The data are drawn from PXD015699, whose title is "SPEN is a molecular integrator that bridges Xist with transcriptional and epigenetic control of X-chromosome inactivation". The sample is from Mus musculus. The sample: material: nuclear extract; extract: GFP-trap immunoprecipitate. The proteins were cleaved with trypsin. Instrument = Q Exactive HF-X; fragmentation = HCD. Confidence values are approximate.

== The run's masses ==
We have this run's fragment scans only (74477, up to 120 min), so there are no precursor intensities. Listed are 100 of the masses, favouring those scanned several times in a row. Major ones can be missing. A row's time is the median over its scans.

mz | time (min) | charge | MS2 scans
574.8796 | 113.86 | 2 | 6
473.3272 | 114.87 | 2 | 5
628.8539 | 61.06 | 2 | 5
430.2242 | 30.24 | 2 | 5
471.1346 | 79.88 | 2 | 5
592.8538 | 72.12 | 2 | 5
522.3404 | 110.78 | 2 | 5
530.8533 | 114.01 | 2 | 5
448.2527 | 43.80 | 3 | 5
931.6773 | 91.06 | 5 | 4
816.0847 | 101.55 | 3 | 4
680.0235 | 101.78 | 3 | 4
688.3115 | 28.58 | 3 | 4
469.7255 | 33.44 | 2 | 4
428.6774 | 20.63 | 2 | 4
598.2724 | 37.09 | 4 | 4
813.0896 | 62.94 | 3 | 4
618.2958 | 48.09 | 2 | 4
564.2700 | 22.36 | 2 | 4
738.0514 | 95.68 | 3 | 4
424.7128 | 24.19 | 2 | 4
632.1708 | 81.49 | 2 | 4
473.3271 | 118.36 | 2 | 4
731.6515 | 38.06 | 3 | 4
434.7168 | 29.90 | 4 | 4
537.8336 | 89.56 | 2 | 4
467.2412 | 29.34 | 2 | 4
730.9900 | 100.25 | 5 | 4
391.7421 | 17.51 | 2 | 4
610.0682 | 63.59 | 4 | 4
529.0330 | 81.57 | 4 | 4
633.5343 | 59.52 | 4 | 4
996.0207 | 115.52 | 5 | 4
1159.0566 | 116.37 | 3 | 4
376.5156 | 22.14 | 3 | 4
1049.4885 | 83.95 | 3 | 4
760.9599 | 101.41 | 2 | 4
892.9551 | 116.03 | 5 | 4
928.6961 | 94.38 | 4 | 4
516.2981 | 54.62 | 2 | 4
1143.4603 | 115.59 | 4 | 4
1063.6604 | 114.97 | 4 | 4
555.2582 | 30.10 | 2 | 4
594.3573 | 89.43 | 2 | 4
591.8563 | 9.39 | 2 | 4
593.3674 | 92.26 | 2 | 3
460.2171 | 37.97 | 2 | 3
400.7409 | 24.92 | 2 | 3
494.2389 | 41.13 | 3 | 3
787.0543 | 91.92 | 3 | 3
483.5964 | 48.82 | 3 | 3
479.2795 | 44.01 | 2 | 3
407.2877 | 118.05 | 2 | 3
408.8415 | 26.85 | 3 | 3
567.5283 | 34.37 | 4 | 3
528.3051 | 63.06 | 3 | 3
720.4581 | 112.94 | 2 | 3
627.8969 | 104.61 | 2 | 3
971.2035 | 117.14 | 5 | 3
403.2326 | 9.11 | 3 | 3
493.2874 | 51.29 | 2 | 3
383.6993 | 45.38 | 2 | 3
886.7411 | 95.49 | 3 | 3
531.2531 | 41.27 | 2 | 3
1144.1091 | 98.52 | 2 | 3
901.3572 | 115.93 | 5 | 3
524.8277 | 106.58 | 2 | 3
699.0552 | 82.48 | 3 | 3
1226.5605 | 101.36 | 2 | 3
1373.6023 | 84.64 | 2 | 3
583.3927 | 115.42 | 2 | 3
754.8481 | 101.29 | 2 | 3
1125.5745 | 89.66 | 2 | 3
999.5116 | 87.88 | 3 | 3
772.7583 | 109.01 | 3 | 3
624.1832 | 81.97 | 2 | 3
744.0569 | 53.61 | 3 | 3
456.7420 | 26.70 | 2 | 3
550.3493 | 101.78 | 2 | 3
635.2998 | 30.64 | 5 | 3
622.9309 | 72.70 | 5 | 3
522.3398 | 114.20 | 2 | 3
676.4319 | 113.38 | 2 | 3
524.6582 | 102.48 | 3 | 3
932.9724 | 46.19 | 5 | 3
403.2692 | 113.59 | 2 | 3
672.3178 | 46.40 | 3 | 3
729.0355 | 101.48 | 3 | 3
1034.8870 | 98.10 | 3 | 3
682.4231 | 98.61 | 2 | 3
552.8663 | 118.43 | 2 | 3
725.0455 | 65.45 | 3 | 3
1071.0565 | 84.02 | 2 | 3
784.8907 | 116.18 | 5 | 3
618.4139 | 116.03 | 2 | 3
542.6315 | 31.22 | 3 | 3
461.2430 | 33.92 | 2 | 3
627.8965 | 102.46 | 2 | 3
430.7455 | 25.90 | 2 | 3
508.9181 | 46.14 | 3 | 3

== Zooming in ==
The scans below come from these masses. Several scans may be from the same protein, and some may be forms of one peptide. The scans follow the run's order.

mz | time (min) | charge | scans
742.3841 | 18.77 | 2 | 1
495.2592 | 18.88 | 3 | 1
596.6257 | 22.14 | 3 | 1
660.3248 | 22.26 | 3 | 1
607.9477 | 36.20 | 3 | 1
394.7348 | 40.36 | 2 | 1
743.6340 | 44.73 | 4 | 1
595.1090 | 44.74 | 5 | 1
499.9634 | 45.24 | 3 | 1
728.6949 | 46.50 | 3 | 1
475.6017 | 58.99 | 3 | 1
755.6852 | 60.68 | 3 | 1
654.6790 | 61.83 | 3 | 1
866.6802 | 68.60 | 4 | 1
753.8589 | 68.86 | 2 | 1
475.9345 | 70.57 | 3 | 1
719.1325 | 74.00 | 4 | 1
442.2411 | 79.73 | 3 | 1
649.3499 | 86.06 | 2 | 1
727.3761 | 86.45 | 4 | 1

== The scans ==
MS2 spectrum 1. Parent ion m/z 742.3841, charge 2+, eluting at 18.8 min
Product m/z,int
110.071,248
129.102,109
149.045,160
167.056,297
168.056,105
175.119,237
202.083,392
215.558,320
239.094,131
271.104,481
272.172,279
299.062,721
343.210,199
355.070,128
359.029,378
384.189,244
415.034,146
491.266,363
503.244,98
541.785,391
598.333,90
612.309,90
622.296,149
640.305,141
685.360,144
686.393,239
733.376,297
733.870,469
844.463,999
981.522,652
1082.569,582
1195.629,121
Candidate sequences:
1. NSSITHGTGGTKAPR [0.99]
Interpreted peaks: imm(H) (110.071); y1 (175.119); b2 (202.083); b3-H2O (271.104); y2 (272.172); y3 (343.210); b4-H2O (384.189); y10²⁺ (491.266); b5 (503.244); y11²⁺ (541.785); y12²⁺ (598.333); a6 (612.309); b6-H2O (622.296); b6 (640.305); y14²⁺ (685.360); y7 (686.393); parent-H2O²⁺ (733.376); parent-NH3²⁺ (733.870); y9 (844.463); y10 (981.522); y11 (1082.569)

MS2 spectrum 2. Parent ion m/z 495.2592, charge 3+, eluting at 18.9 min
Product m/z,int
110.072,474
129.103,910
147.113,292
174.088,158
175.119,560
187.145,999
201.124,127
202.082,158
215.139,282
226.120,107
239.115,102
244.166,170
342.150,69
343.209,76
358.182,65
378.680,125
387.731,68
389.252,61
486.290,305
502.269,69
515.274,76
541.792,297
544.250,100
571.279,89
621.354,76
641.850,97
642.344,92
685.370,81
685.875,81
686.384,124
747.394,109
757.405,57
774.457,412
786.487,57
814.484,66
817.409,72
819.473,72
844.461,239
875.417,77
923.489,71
Same neutral mass as scan 1, in a different charge state and at about the same time. The peaks in common include that scan's b2, y1, y3, y7, y9, y11²⁺ and y14²⁺.
Candidate sequences:
1. NSSITHGTGGTKAPR [0.99]
Interpreted peaks: imm(H) (110.072); a2 (174.088); y1 (175.119); b2 (202.082); y3 (343.209); y11²⁺ (541.792); b12²⁺ (571.279); y13²⁺ (641.850); y14²⁺ (685.370); y14²⁺ iso1 (685.875); y7 (686.384); y9 (844.461)

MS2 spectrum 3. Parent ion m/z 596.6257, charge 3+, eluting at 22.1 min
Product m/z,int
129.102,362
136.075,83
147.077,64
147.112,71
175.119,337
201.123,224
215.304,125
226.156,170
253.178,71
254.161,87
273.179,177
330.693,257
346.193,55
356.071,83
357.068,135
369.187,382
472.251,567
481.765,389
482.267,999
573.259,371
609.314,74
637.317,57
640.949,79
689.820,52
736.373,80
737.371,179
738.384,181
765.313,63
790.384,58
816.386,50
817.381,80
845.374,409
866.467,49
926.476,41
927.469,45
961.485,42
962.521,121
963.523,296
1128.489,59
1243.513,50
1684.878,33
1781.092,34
Candidate sequences:
1. SSQGREAEPGEDRTIR [0.90]
Interpreted peaks: a2 (147.077); y1 (175.119); y4²⁺ (273.179); y5²⁺ (330.693); y8²⁺ (472.251); a8 (817.381); b8 (845.374); y8-NH3 (926.476); b11 (1128.489); b12 (1243.513)

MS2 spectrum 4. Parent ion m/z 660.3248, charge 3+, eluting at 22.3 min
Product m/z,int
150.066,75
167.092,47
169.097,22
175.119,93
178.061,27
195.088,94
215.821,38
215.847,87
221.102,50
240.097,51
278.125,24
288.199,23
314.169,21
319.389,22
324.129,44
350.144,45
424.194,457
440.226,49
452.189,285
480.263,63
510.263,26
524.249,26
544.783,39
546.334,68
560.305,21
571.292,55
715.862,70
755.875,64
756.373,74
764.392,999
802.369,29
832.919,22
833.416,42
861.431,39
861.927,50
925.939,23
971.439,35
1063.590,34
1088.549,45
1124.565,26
Candidate sequences:
1. GAEGHPGERPPHSVPNNAR [0.90]
Interpreted peaks: int GH-CO (167.092); y1 (175.119); int GH (195.088); b3-H2O (240.097); int EGH (324.129); a5 (424.194); int PGER (440.226); b5 (452.189); y10²⁺ (544.783); y5 (571.292); y13²⁺ (715.862); y14-NH3²⁺ (755.875); y14-NH3²⁺ iso1 (756.373); y14²⁺ (764.392); y15²⁺ (832.919); y15²⁺ iso1 (833.416); y16²⁺ (861.431); y16²⁺ iso1 (861.927); y17²⁺ (925.939); b10-NH3 (971.439); y10 (1088.549)

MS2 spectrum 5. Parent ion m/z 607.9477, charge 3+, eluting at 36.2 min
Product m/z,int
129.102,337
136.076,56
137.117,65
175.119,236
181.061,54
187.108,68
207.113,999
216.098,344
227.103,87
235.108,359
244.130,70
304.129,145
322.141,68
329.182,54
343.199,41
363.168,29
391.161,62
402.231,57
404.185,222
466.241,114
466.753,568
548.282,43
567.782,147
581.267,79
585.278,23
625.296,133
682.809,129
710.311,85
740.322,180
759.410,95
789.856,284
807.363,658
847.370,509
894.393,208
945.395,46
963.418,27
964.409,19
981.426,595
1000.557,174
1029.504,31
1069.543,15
Candidate sequences:
1. KDVDDDSDERVLMER [0.99]
Interpreted peaks: y1 (175.119); b2-NH3 (227.103); b2 (244.130); b3 (343.199); y6²⁺ (402.231); y7²⁺ (466.753); y4 (548.282); y9²⁺ (567.782); y10²⁺ (625.296); y11²⁺ (682.809); y12²⁺ (740.322); y13²⁺ (789.856); y14²⁺ (847.370)

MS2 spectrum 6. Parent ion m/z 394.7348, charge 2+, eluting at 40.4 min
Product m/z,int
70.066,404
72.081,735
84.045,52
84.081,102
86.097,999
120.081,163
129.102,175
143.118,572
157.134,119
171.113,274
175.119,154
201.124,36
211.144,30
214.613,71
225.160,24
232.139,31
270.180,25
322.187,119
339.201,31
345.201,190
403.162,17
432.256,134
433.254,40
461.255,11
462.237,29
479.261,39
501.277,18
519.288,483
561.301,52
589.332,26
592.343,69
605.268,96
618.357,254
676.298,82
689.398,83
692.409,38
Candidate sequences:
1. GLVSSLGR [0.99]
Interpreted peaks: imm(V) (72.081); imm(L/I) (86.097); a2 (143.118); b2 (171.113); y1 (175.119); int SL (201.124); y2 (232.139); b3 (270.180); b4-H2O (339.201); y4 (432.256); y5-H2O (501.277); y5 (519.288); y6 (618.357)

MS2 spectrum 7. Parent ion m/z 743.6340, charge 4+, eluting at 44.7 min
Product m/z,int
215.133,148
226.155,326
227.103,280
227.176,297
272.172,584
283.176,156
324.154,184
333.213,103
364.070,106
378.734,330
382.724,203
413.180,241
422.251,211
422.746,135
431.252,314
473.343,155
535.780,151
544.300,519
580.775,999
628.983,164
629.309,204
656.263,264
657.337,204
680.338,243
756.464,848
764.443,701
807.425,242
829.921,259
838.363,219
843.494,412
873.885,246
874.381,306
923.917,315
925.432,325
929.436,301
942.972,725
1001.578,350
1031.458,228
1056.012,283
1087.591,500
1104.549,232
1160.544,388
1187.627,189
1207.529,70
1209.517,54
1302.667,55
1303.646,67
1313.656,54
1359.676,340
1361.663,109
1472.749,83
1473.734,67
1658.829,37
Candidate sequences:
1. PKGPKQQPPEPEWIGDGEGTSPADKVVK [0.99]
Interpreted peaks: b2 (226.155); int PE (227.103); b3 (283.176); int PPE (324.154); y7²⁺ (378.734); b7²⁺ (382.724); int PEW (413.180); y8²⁺ (422.251); b8²⁺ (431.252); y4 (473.343); b10-NH3²⁺ (535.780); b10²⁺ (544.300); y18³⁺ (628.983); b12²⁺ (657.337); y14²⁺ (680.338); y7 (756.464); b7 (764.443); y16²⁺ (829.921); y8 (843.494); y18²⁺ (942.972); y20²⁺ (1056.012); b10 (1087.591); y21²⁺ (1104.549); y12 (1187.627); y13 (1302.667); y14 (1359.676); y15 (1472.749); y16 (1658.829)

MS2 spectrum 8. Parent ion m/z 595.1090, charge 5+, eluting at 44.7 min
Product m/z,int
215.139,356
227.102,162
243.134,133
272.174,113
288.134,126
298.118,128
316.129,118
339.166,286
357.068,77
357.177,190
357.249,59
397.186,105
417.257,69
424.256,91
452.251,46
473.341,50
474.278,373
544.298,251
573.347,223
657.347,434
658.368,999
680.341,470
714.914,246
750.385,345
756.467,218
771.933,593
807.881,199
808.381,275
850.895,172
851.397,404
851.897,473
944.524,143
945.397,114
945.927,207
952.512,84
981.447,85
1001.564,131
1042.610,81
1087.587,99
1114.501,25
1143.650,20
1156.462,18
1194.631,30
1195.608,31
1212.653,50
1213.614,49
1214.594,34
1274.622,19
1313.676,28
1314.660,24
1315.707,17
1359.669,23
Same neutral mass as scan 7, in a different charge state and at about the same time. Shared peaks include that scan's b10, b10²⁺, b12²⁺, y4, y7, y14 and y14²⁺.
Candidate sequences:
1. PKGPKQQPPEPEWIGDGEGTSPADKVVK [0.90]
Interpreted peaks: y4 (473.341); b10²⁺ (544.298); b12²⁺ (657.347); y14²⁺ (680.341); b13²⁺ (750.385); y7 (756.467); y10 (1001.564); b10 (1087.587); b12 (1313.676); y14 (1359.669)
Probable second peptide in the scan: ELNITAAKEIEVGGGRK/3 at m/z 595.67, with b2 (243.134); b3 (357.177); y4 (417.257); y5 (474.278); y6 (573.347); y11 (1143.650); b11 (1212.653)

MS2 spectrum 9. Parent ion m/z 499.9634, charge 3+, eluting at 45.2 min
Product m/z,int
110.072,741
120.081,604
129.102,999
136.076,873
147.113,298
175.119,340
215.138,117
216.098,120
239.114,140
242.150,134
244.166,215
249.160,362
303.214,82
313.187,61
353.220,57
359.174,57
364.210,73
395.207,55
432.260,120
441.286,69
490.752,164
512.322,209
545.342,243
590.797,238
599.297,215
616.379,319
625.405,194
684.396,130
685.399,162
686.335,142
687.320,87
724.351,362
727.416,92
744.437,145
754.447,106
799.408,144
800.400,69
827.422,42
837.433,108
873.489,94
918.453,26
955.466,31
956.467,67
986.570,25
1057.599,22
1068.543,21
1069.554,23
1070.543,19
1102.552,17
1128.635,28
Candidate sequences:
1. KLQAALEQALERK [0.99]
Interpreted peaks: y1-H2O (129.102); y1 (147.113); y2 (303.214); int LQA (313.187); b3-NH3 (353.220); y6-NH3²⁺ (364.210); y3 (432.260); b4 (441.286); b5 (512.322); y4 (545.342); y5 (616.379); b6 (625.405); y12²⁺ (685.399); y6-NH3 (727.416); y6 (744.437); b7 (754.447); y7 (873.489); y8 (986.570); y9 (1057.599); y10 (1128.635)

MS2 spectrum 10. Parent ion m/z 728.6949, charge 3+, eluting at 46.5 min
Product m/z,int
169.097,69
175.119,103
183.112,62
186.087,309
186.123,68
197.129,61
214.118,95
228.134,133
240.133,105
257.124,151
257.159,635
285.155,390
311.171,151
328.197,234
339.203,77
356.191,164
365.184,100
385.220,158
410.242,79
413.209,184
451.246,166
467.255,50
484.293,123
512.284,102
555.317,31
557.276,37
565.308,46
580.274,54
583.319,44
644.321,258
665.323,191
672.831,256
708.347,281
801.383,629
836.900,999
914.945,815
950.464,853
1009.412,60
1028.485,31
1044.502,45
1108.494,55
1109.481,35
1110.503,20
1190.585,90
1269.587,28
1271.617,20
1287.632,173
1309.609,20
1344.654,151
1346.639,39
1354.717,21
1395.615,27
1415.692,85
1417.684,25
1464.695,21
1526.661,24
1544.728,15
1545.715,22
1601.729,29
Candidate sequences:
1. AGGVAGVAGEAGPPLDREGSASMK [0.99]
Interpreted peaks: b3 (186.087); int GGV (214.118); int GVA (228.134); a4 (257.159); b4 (285.155); a5 (328.197); b5 (356.191); y3 (365.184); a6 (385.220); b6 (413.209); b7 (512.284); b8-H2O (565.308); y6 (580.274); b8 (583.319); y12²⁺ (644.321); y13²⁺ (672.831); y14²⁺ (708.347); y16²⁺ (801.383); y17²⁺ (836.900); y19²⁺ (914.945); y20²⁺ (950.464); y11 (1190.585); y12 (1287.632); y13 (1344.654); y14 (1415.692); y15 (1544.728)

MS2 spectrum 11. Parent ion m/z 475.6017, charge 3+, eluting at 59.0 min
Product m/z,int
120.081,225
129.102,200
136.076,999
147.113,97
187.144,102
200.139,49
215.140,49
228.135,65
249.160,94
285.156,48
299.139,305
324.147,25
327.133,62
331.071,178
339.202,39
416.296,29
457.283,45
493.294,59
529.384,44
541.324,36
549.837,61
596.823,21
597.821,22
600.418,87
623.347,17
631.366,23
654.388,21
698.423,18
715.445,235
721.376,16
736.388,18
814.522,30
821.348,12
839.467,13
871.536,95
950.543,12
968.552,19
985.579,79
Candidate sequences:
1. YYLNGVDALRLK [0.99]
Interpreted peaks: y1-H2O (129.102); imm(Y) (136.076); y1 (147.113); y3-NH3²⁺ (200.139); int LN (228.135); int LNG (285.156); a2 (299.139); b2 (327.133); y3 (416.296); y9²⁺ (493.294); y4 (529.384); y10-NH3²⁺ (541.324); y10²⁺ (549.837); y5 (600.418); y11²⁺ (631.366); y6-NH3 (698.423); y6 (715.445); y7 (814.522); y8 (871.536); y9-NH3 (968.552); y9 (985.579)

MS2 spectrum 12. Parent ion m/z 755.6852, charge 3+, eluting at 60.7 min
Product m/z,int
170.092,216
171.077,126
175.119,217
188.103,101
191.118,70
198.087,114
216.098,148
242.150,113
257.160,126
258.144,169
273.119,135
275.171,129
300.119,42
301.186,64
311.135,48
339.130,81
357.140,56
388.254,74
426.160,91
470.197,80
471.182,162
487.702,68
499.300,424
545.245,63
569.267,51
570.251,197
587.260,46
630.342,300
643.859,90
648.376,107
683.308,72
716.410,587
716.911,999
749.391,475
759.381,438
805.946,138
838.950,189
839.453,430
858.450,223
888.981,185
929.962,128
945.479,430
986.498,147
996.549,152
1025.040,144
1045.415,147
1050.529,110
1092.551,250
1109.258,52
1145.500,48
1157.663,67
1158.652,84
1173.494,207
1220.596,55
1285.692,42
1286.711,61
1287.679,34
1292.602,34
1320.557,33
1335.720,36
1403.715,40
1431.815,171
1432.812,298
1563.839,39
Candidate sequences:
1. AREGMGQDEAQFSVEMPLGGR [0.99]
Interpreted peaks: b3-H2O²⁺ (170.092); y1 (175.119); b9²⁺ (487.702); y5 (499.300); b5 (545.245); b11²⁺ (587.260); y6 (630.342); y7 (759.381); y8 (858.450); y9 (945.479); y10 (1092.551); a11 (1145.500); b11 (1173.494); y11 (1220.596); b12 (1320.557)

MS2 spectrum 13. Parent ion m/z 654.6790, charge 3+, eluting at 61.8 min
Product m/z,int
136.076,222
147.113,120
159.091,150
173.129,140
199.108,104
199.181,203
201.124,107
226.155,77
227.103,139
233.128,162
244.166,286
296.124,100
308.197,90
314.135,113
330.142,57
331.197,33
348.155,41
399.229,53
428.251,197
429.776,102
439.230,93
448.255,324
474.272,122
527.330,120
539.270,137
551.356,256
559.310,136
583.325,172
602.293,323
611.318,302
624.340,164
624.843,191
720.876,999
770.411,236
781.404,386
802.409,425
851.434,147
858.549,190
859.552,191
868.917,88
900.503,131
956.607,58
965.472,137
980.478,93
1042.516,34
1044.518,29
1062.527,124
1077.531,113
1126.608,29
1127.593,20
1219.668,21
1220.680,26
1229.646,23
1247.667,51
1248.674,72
Candidate sequences:
1. LITKDLSEPYSIYTYR [0.90]
Interpreted peaks: imm(Y) (136.076); a2 (199.181); int SEP-H2O (296.124); int SEP (314.135); int PYS (348.155); y3 (439.230); y4 (602.293); y6 (802.409); b8 (900.503); y7 (965.472); y8-H2O (1044.518); y8 (1062.527); b11-H2O (1229.646)

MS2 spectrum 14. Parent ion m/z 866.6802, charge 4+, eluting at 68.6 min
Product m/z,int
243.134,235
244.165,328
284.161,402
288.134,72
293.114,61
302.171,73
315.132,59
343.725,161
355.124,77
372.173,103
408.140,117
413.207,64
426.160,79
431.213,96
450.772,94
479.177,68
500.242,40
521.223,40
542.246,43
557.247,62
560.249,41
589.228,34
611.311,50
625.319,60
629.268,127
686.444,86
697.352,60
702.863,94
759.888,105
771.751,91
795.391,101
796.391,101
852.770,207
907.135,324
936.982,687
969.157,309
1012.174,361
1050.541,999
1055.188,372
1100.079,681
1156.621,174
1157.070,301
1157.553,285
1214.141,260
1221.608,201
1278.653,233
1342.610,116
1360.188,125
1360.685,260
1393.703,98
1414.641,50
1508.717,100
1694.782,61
Candidate sequences:
1. STLEENAYEDIVGGLPKENPYEDVDLKNRR [0.90]
Interpreted peaks: int LE (243.134); b3-H2O (284.161); int YE (293.114); b3 (302.171); int ENA (315.132); y5²⁺ (343.725); int YED (408.140); b4-H2O (413.207); b4 (431.213); y7²⁺ (450.772); int AYED (479.177); int YEDI (521.223); b5-H2O (542.246); b5 (560.249); y5 (686.444); y11²⁺ (702.863); y12²⁺ (759.888); y22³⁺ (852.770); y23³⁺ (907.135); y15²⁺ (936.982); y18²⁺ (1050.541); y19²⁺ (1100.079); y20²⁺ (1156.621); y21²⁺ (1214.141); y22²⁺ (1278.653); y23²⁺ (1360.188); y23²⁺ iso1 (1360.685)

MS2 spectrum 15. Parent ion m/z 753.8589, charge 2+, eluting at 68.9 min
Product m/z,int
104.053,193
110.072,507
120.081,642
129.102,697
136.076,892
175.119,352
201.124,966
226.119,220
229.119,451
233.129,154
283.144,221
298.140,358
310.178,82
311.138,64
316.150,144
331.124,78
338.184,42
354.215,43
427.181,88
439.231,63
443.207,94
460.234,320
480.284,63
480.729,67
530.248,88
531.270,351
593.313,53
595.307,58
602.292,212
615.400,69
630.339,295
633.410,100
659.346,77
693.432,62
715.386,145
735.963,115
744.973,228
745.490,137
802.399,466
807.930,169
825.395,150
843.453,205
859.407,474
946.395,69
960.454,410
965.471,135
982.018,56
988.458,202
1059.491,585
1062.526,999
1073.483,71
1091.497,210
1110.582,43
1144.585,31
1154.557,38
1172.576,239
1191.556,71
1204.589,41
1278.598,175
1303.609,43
Against scan 13, this peptide measures about 455.31 Da lighter. Recurring here: scan 13's y3, y4, y6, y7 and y8.
Candidate sequences:
1. DLSEPYSIYTYR [0.99]
Interpreted peaks: imm(Y) (136.076); y1 (175.119); a2 (201.124); b2 (229.119); b3-H2O (298.140); b3 (316.150); y2 (338.184); b4-H2O (427.181); y3 (439.231); y4 (602.292); y5 (715.386); y6 (802.399); y7 (965.471); y8 (1062.526); y9 (1191.556); y10 (1278.598)

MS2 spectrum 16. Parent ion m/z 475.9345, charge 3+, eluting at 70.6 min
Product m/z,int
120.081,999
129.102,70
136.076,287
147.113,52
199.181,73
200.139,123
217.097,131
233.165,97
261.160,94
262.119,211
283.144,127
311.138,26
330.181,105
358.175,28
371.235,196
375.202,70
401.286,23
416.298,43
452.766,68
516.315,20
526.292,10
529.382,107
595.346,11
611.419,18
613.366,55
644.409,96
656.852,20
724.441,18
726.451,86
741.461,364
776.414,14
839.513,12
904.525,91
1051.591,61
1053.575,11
Candidate sequences:
1. FNIFYPDLIRK [0.99]
Interpreted peaks: imm(F) (120.081); y1-H2O (129.102); imm(Y) (136.076); y1 (147.113); y3-NH3²⁺ (200.139); int IF-CO (233.165); int IF (261.160); b2 (262.119); int FY-CO (283.144); int FY (311.138); b3-NH3 (358.175); y6²⁺ (371.235); b3 (375.202); y3 (416.298); y7²⁺ (452.766); y4 (529.382); y5 (644.409); y6-NH3 (724.441); y6 (741.461); y7 (904.525); y8 (1051.591)

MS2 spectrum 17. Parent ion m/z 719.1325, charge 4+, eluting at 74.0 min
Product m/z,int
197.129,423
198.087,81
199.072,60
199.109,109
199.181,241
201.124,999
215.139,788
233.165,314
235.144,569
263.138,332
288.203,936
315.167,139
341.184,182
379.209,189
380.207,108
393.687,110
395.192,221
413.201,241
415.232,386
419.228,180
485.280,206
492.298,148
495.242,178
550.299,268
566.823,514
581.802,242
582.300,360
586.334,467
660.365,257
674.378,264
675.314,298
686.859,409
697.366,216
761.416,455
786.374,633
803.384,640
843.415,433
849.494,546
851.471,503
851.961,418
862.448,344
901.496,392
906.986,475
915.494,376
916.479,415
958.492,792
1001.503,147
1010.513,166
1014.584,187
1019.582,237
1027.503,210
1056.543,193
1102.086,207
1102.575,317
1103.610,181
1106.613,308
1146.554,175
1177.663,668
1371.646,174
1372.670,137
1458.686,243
Candidate sequences:
1. QFHVYQLQQLDQELLKLEDTEKK [0.90]
Interpreted peaks: b6-NH3²⁺ (393.687); b3 (413.201); b4-NH3 (495.242); b5 (675.314); b6 (803.384); y14²⁺ (851.471); y7 (862.448); y15-NH3²⁺ (906.986); y15²⁺ (915.494); b7 (916.479); b8-NH3 (1027.503); y9 (1103.610)

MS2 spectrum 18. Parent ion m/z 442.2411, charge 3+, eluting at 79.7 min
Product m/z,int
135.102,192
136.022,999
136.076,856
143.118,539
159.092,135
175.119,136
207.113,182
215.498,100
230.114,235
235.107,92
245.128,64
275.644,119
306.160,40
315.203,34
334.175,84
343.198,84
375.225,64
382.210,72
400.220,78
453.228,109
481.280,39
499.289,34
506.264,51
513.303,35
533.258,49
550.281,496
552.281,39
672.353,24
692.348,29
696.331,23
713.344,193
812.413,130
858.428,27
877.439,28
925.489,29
Candidate sequences:
1. GISAALVYPFMR [0.99]
Interpreted peaks: imm(Y) (136.076); a2 (143.118); y1 (175.119); int SAA (230.114); int PF (245.128); y4²⁺ (275.644); y2 (306.160); int ISAA (343.198); b5-H2O (382.210); b5 (400.220); y3 (453.228); b6 (513.303); y4-NH3 (533.258); y4 (550.281); y5 (713.344); y6 (812.413); y7 (925.489)

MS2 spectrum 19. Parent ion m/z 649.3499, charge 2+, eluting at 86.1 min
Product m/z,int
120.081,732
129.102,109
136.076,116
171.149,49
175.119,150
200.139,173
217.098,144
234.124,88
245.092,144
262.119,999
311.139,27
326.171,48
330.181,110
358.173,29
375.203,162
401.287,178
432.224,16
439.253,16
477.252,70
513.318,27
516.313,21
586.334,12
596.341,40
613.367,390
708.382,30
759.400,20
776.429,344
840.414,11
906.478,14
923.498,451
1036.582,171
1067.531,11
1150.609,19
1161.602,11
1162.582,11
Relative to scan 16, the neutral mass is about 128.10 Da lighter. Shared peaks include that scan's b2 and b3. Moved by the same mass: scan 16's y4 to 401.287 (y3 here), y5 to 516.313 (y4 here), y6 to 613.367 (y5 here), y7 to 776.429 (y6 here), y8 to 923.498 (y7 here).
Candidate sequences:
1. FNIFYPDLIR [0.99]
Interpreted peaks: imm(F) (120.081); imm(Y) (136.076); y1 (175.119); a2 (234.124); b2-NH3 (245.092); b2 (262.119); int FY (311.139); int PDL (326.171); b3-NH3 (358.173); b3 (375.203); y3 (401.287); int PDLI (439.253); y4 (516.313); y5-NH3 (596.341); y5 (613.367); y6-NH3 (759.400); y6 (776.429); y7-NH3 (906.478); y7 (923.498); y8 (1036.582)

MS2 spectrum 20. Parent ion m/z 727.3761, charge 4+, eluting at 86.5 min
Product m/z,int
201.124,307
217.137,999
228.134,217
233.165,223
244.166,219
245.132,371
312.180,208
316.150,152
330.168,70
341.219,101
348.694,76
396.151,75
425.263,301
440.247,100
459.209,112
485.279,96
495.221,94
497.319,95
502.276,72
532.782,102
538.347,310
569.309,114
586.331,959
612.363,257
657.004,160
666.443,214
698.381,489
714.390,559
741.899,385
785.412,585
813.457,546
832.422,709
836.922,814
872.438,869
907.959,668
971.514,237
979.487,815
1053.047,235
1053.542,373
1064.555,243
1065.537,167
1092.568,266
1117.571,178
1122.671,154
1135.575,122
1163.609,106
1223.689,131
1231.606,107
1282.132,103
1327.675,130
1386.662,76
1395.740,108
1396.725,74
Candidate sequences:
1. MLVTDLEYALDKKVEQDLWNHAFK [0.90]
Interpreted peaks: a2 (217.137); b2 (245.132); y4 (502.276); y16²⁺ (971.514); b18²⁺ (1053.047); b18²⁺ iso1 (1053.542); y18²⁺ (1117.571); y20²⁺ (1231.606); y21²⁺ (1282.132); y11 (1386.662)

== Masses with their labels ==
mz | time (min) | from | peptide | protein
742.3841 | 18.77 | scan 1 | NSSITHGTGGTKAPR | Dennd2b
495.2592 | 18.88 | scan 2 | NSSITHGTGGTKAPR | Dennd2b
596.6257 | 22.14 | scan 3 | SSQGREAEPGEDRTIR | Naa30
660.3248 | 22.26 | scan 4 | GAEGHPGERPPHSVPNNAR | Naa30
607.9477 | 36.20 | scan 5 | KDVDDDSDERVLMER | Abcf1
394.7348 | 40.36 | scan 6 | GLVSSLGR | Cul7
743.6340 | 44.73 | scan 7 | PKGPKQQPPEPEWIGDGEGTSPADKVVK | Abcf1
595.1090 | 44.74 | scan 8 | PKGPKQQPPEPEWIGDGEGTSPADKVVK | Abcf1
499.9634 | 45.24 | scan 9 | KLQAALEQALERK | Dennd2b
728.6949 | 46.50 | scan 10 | AGGVAGVAGEAGPPLDREGSASMK | Dennd2b
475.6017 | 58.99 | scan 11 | YYLNGVDALRLK | Naa30
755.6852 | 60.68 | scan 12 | AREGMGQDEAQFSVEMPLGGR | Cactin
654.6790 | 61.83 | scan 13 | LITKDLSEPYSIYTYR | Naa30
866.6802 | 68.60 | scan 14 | STLEENAYEDIVGGLPKENPYEDVDLKNRR | Dennd2b
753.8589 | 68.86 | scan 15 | DLSEPYSIYTYR | Naa30
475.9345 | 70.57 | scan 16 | FNIFYPDLIRK | Cactin
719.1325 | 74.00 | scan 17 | QFHVYQLQQLDQELLKLEDTEKK | Cul7
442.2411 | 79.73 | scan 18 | GISAALVYPFMR | Dennd2b
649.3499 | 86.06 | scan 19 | FNIFYPDLIR | Cactin
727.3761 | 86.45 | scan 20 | MLVTDLEYALDKKVEQDLWNHAFK | Smg7

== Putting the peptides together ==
- Scans 1, 2, 9, 10, 14 and 18: 5 peptides of DENN domain-containing protein 2B (Dennd2b, Q924W7). These scans cover residues 8-22, 335-358, 478-507, 817-828 and 988-1000 of its 1134 residues.
- Scans 3, 4, 11, 13 and 15: 5 peptides of N-alpha-acetyltransferase 30 (Naa30, Q8CES0). These scans cover residues 125-143, 201-216, 232-247 and 349-360 of its 364 residues.
- Scans 5, 7 and 8: 2 peptides of ATP-binding cassette sub-family F member 1 (Abcf1, Q6P542). These scans cover residues 2-29 and 84-98 of its 837 residues.
- Scans 6 and 17: 2 peptides of Cullin-7 (Cul7, Q8VE73). These scans cover residues 1296-1318 and 1596-1603 of its 1689 residues.
- Scans 12, 16 and 19: 3 peptides of Splicing factor Cactin (Cactin, Q9CS00). These scans cover residues 624-644 and 692-702 of its 772 residues.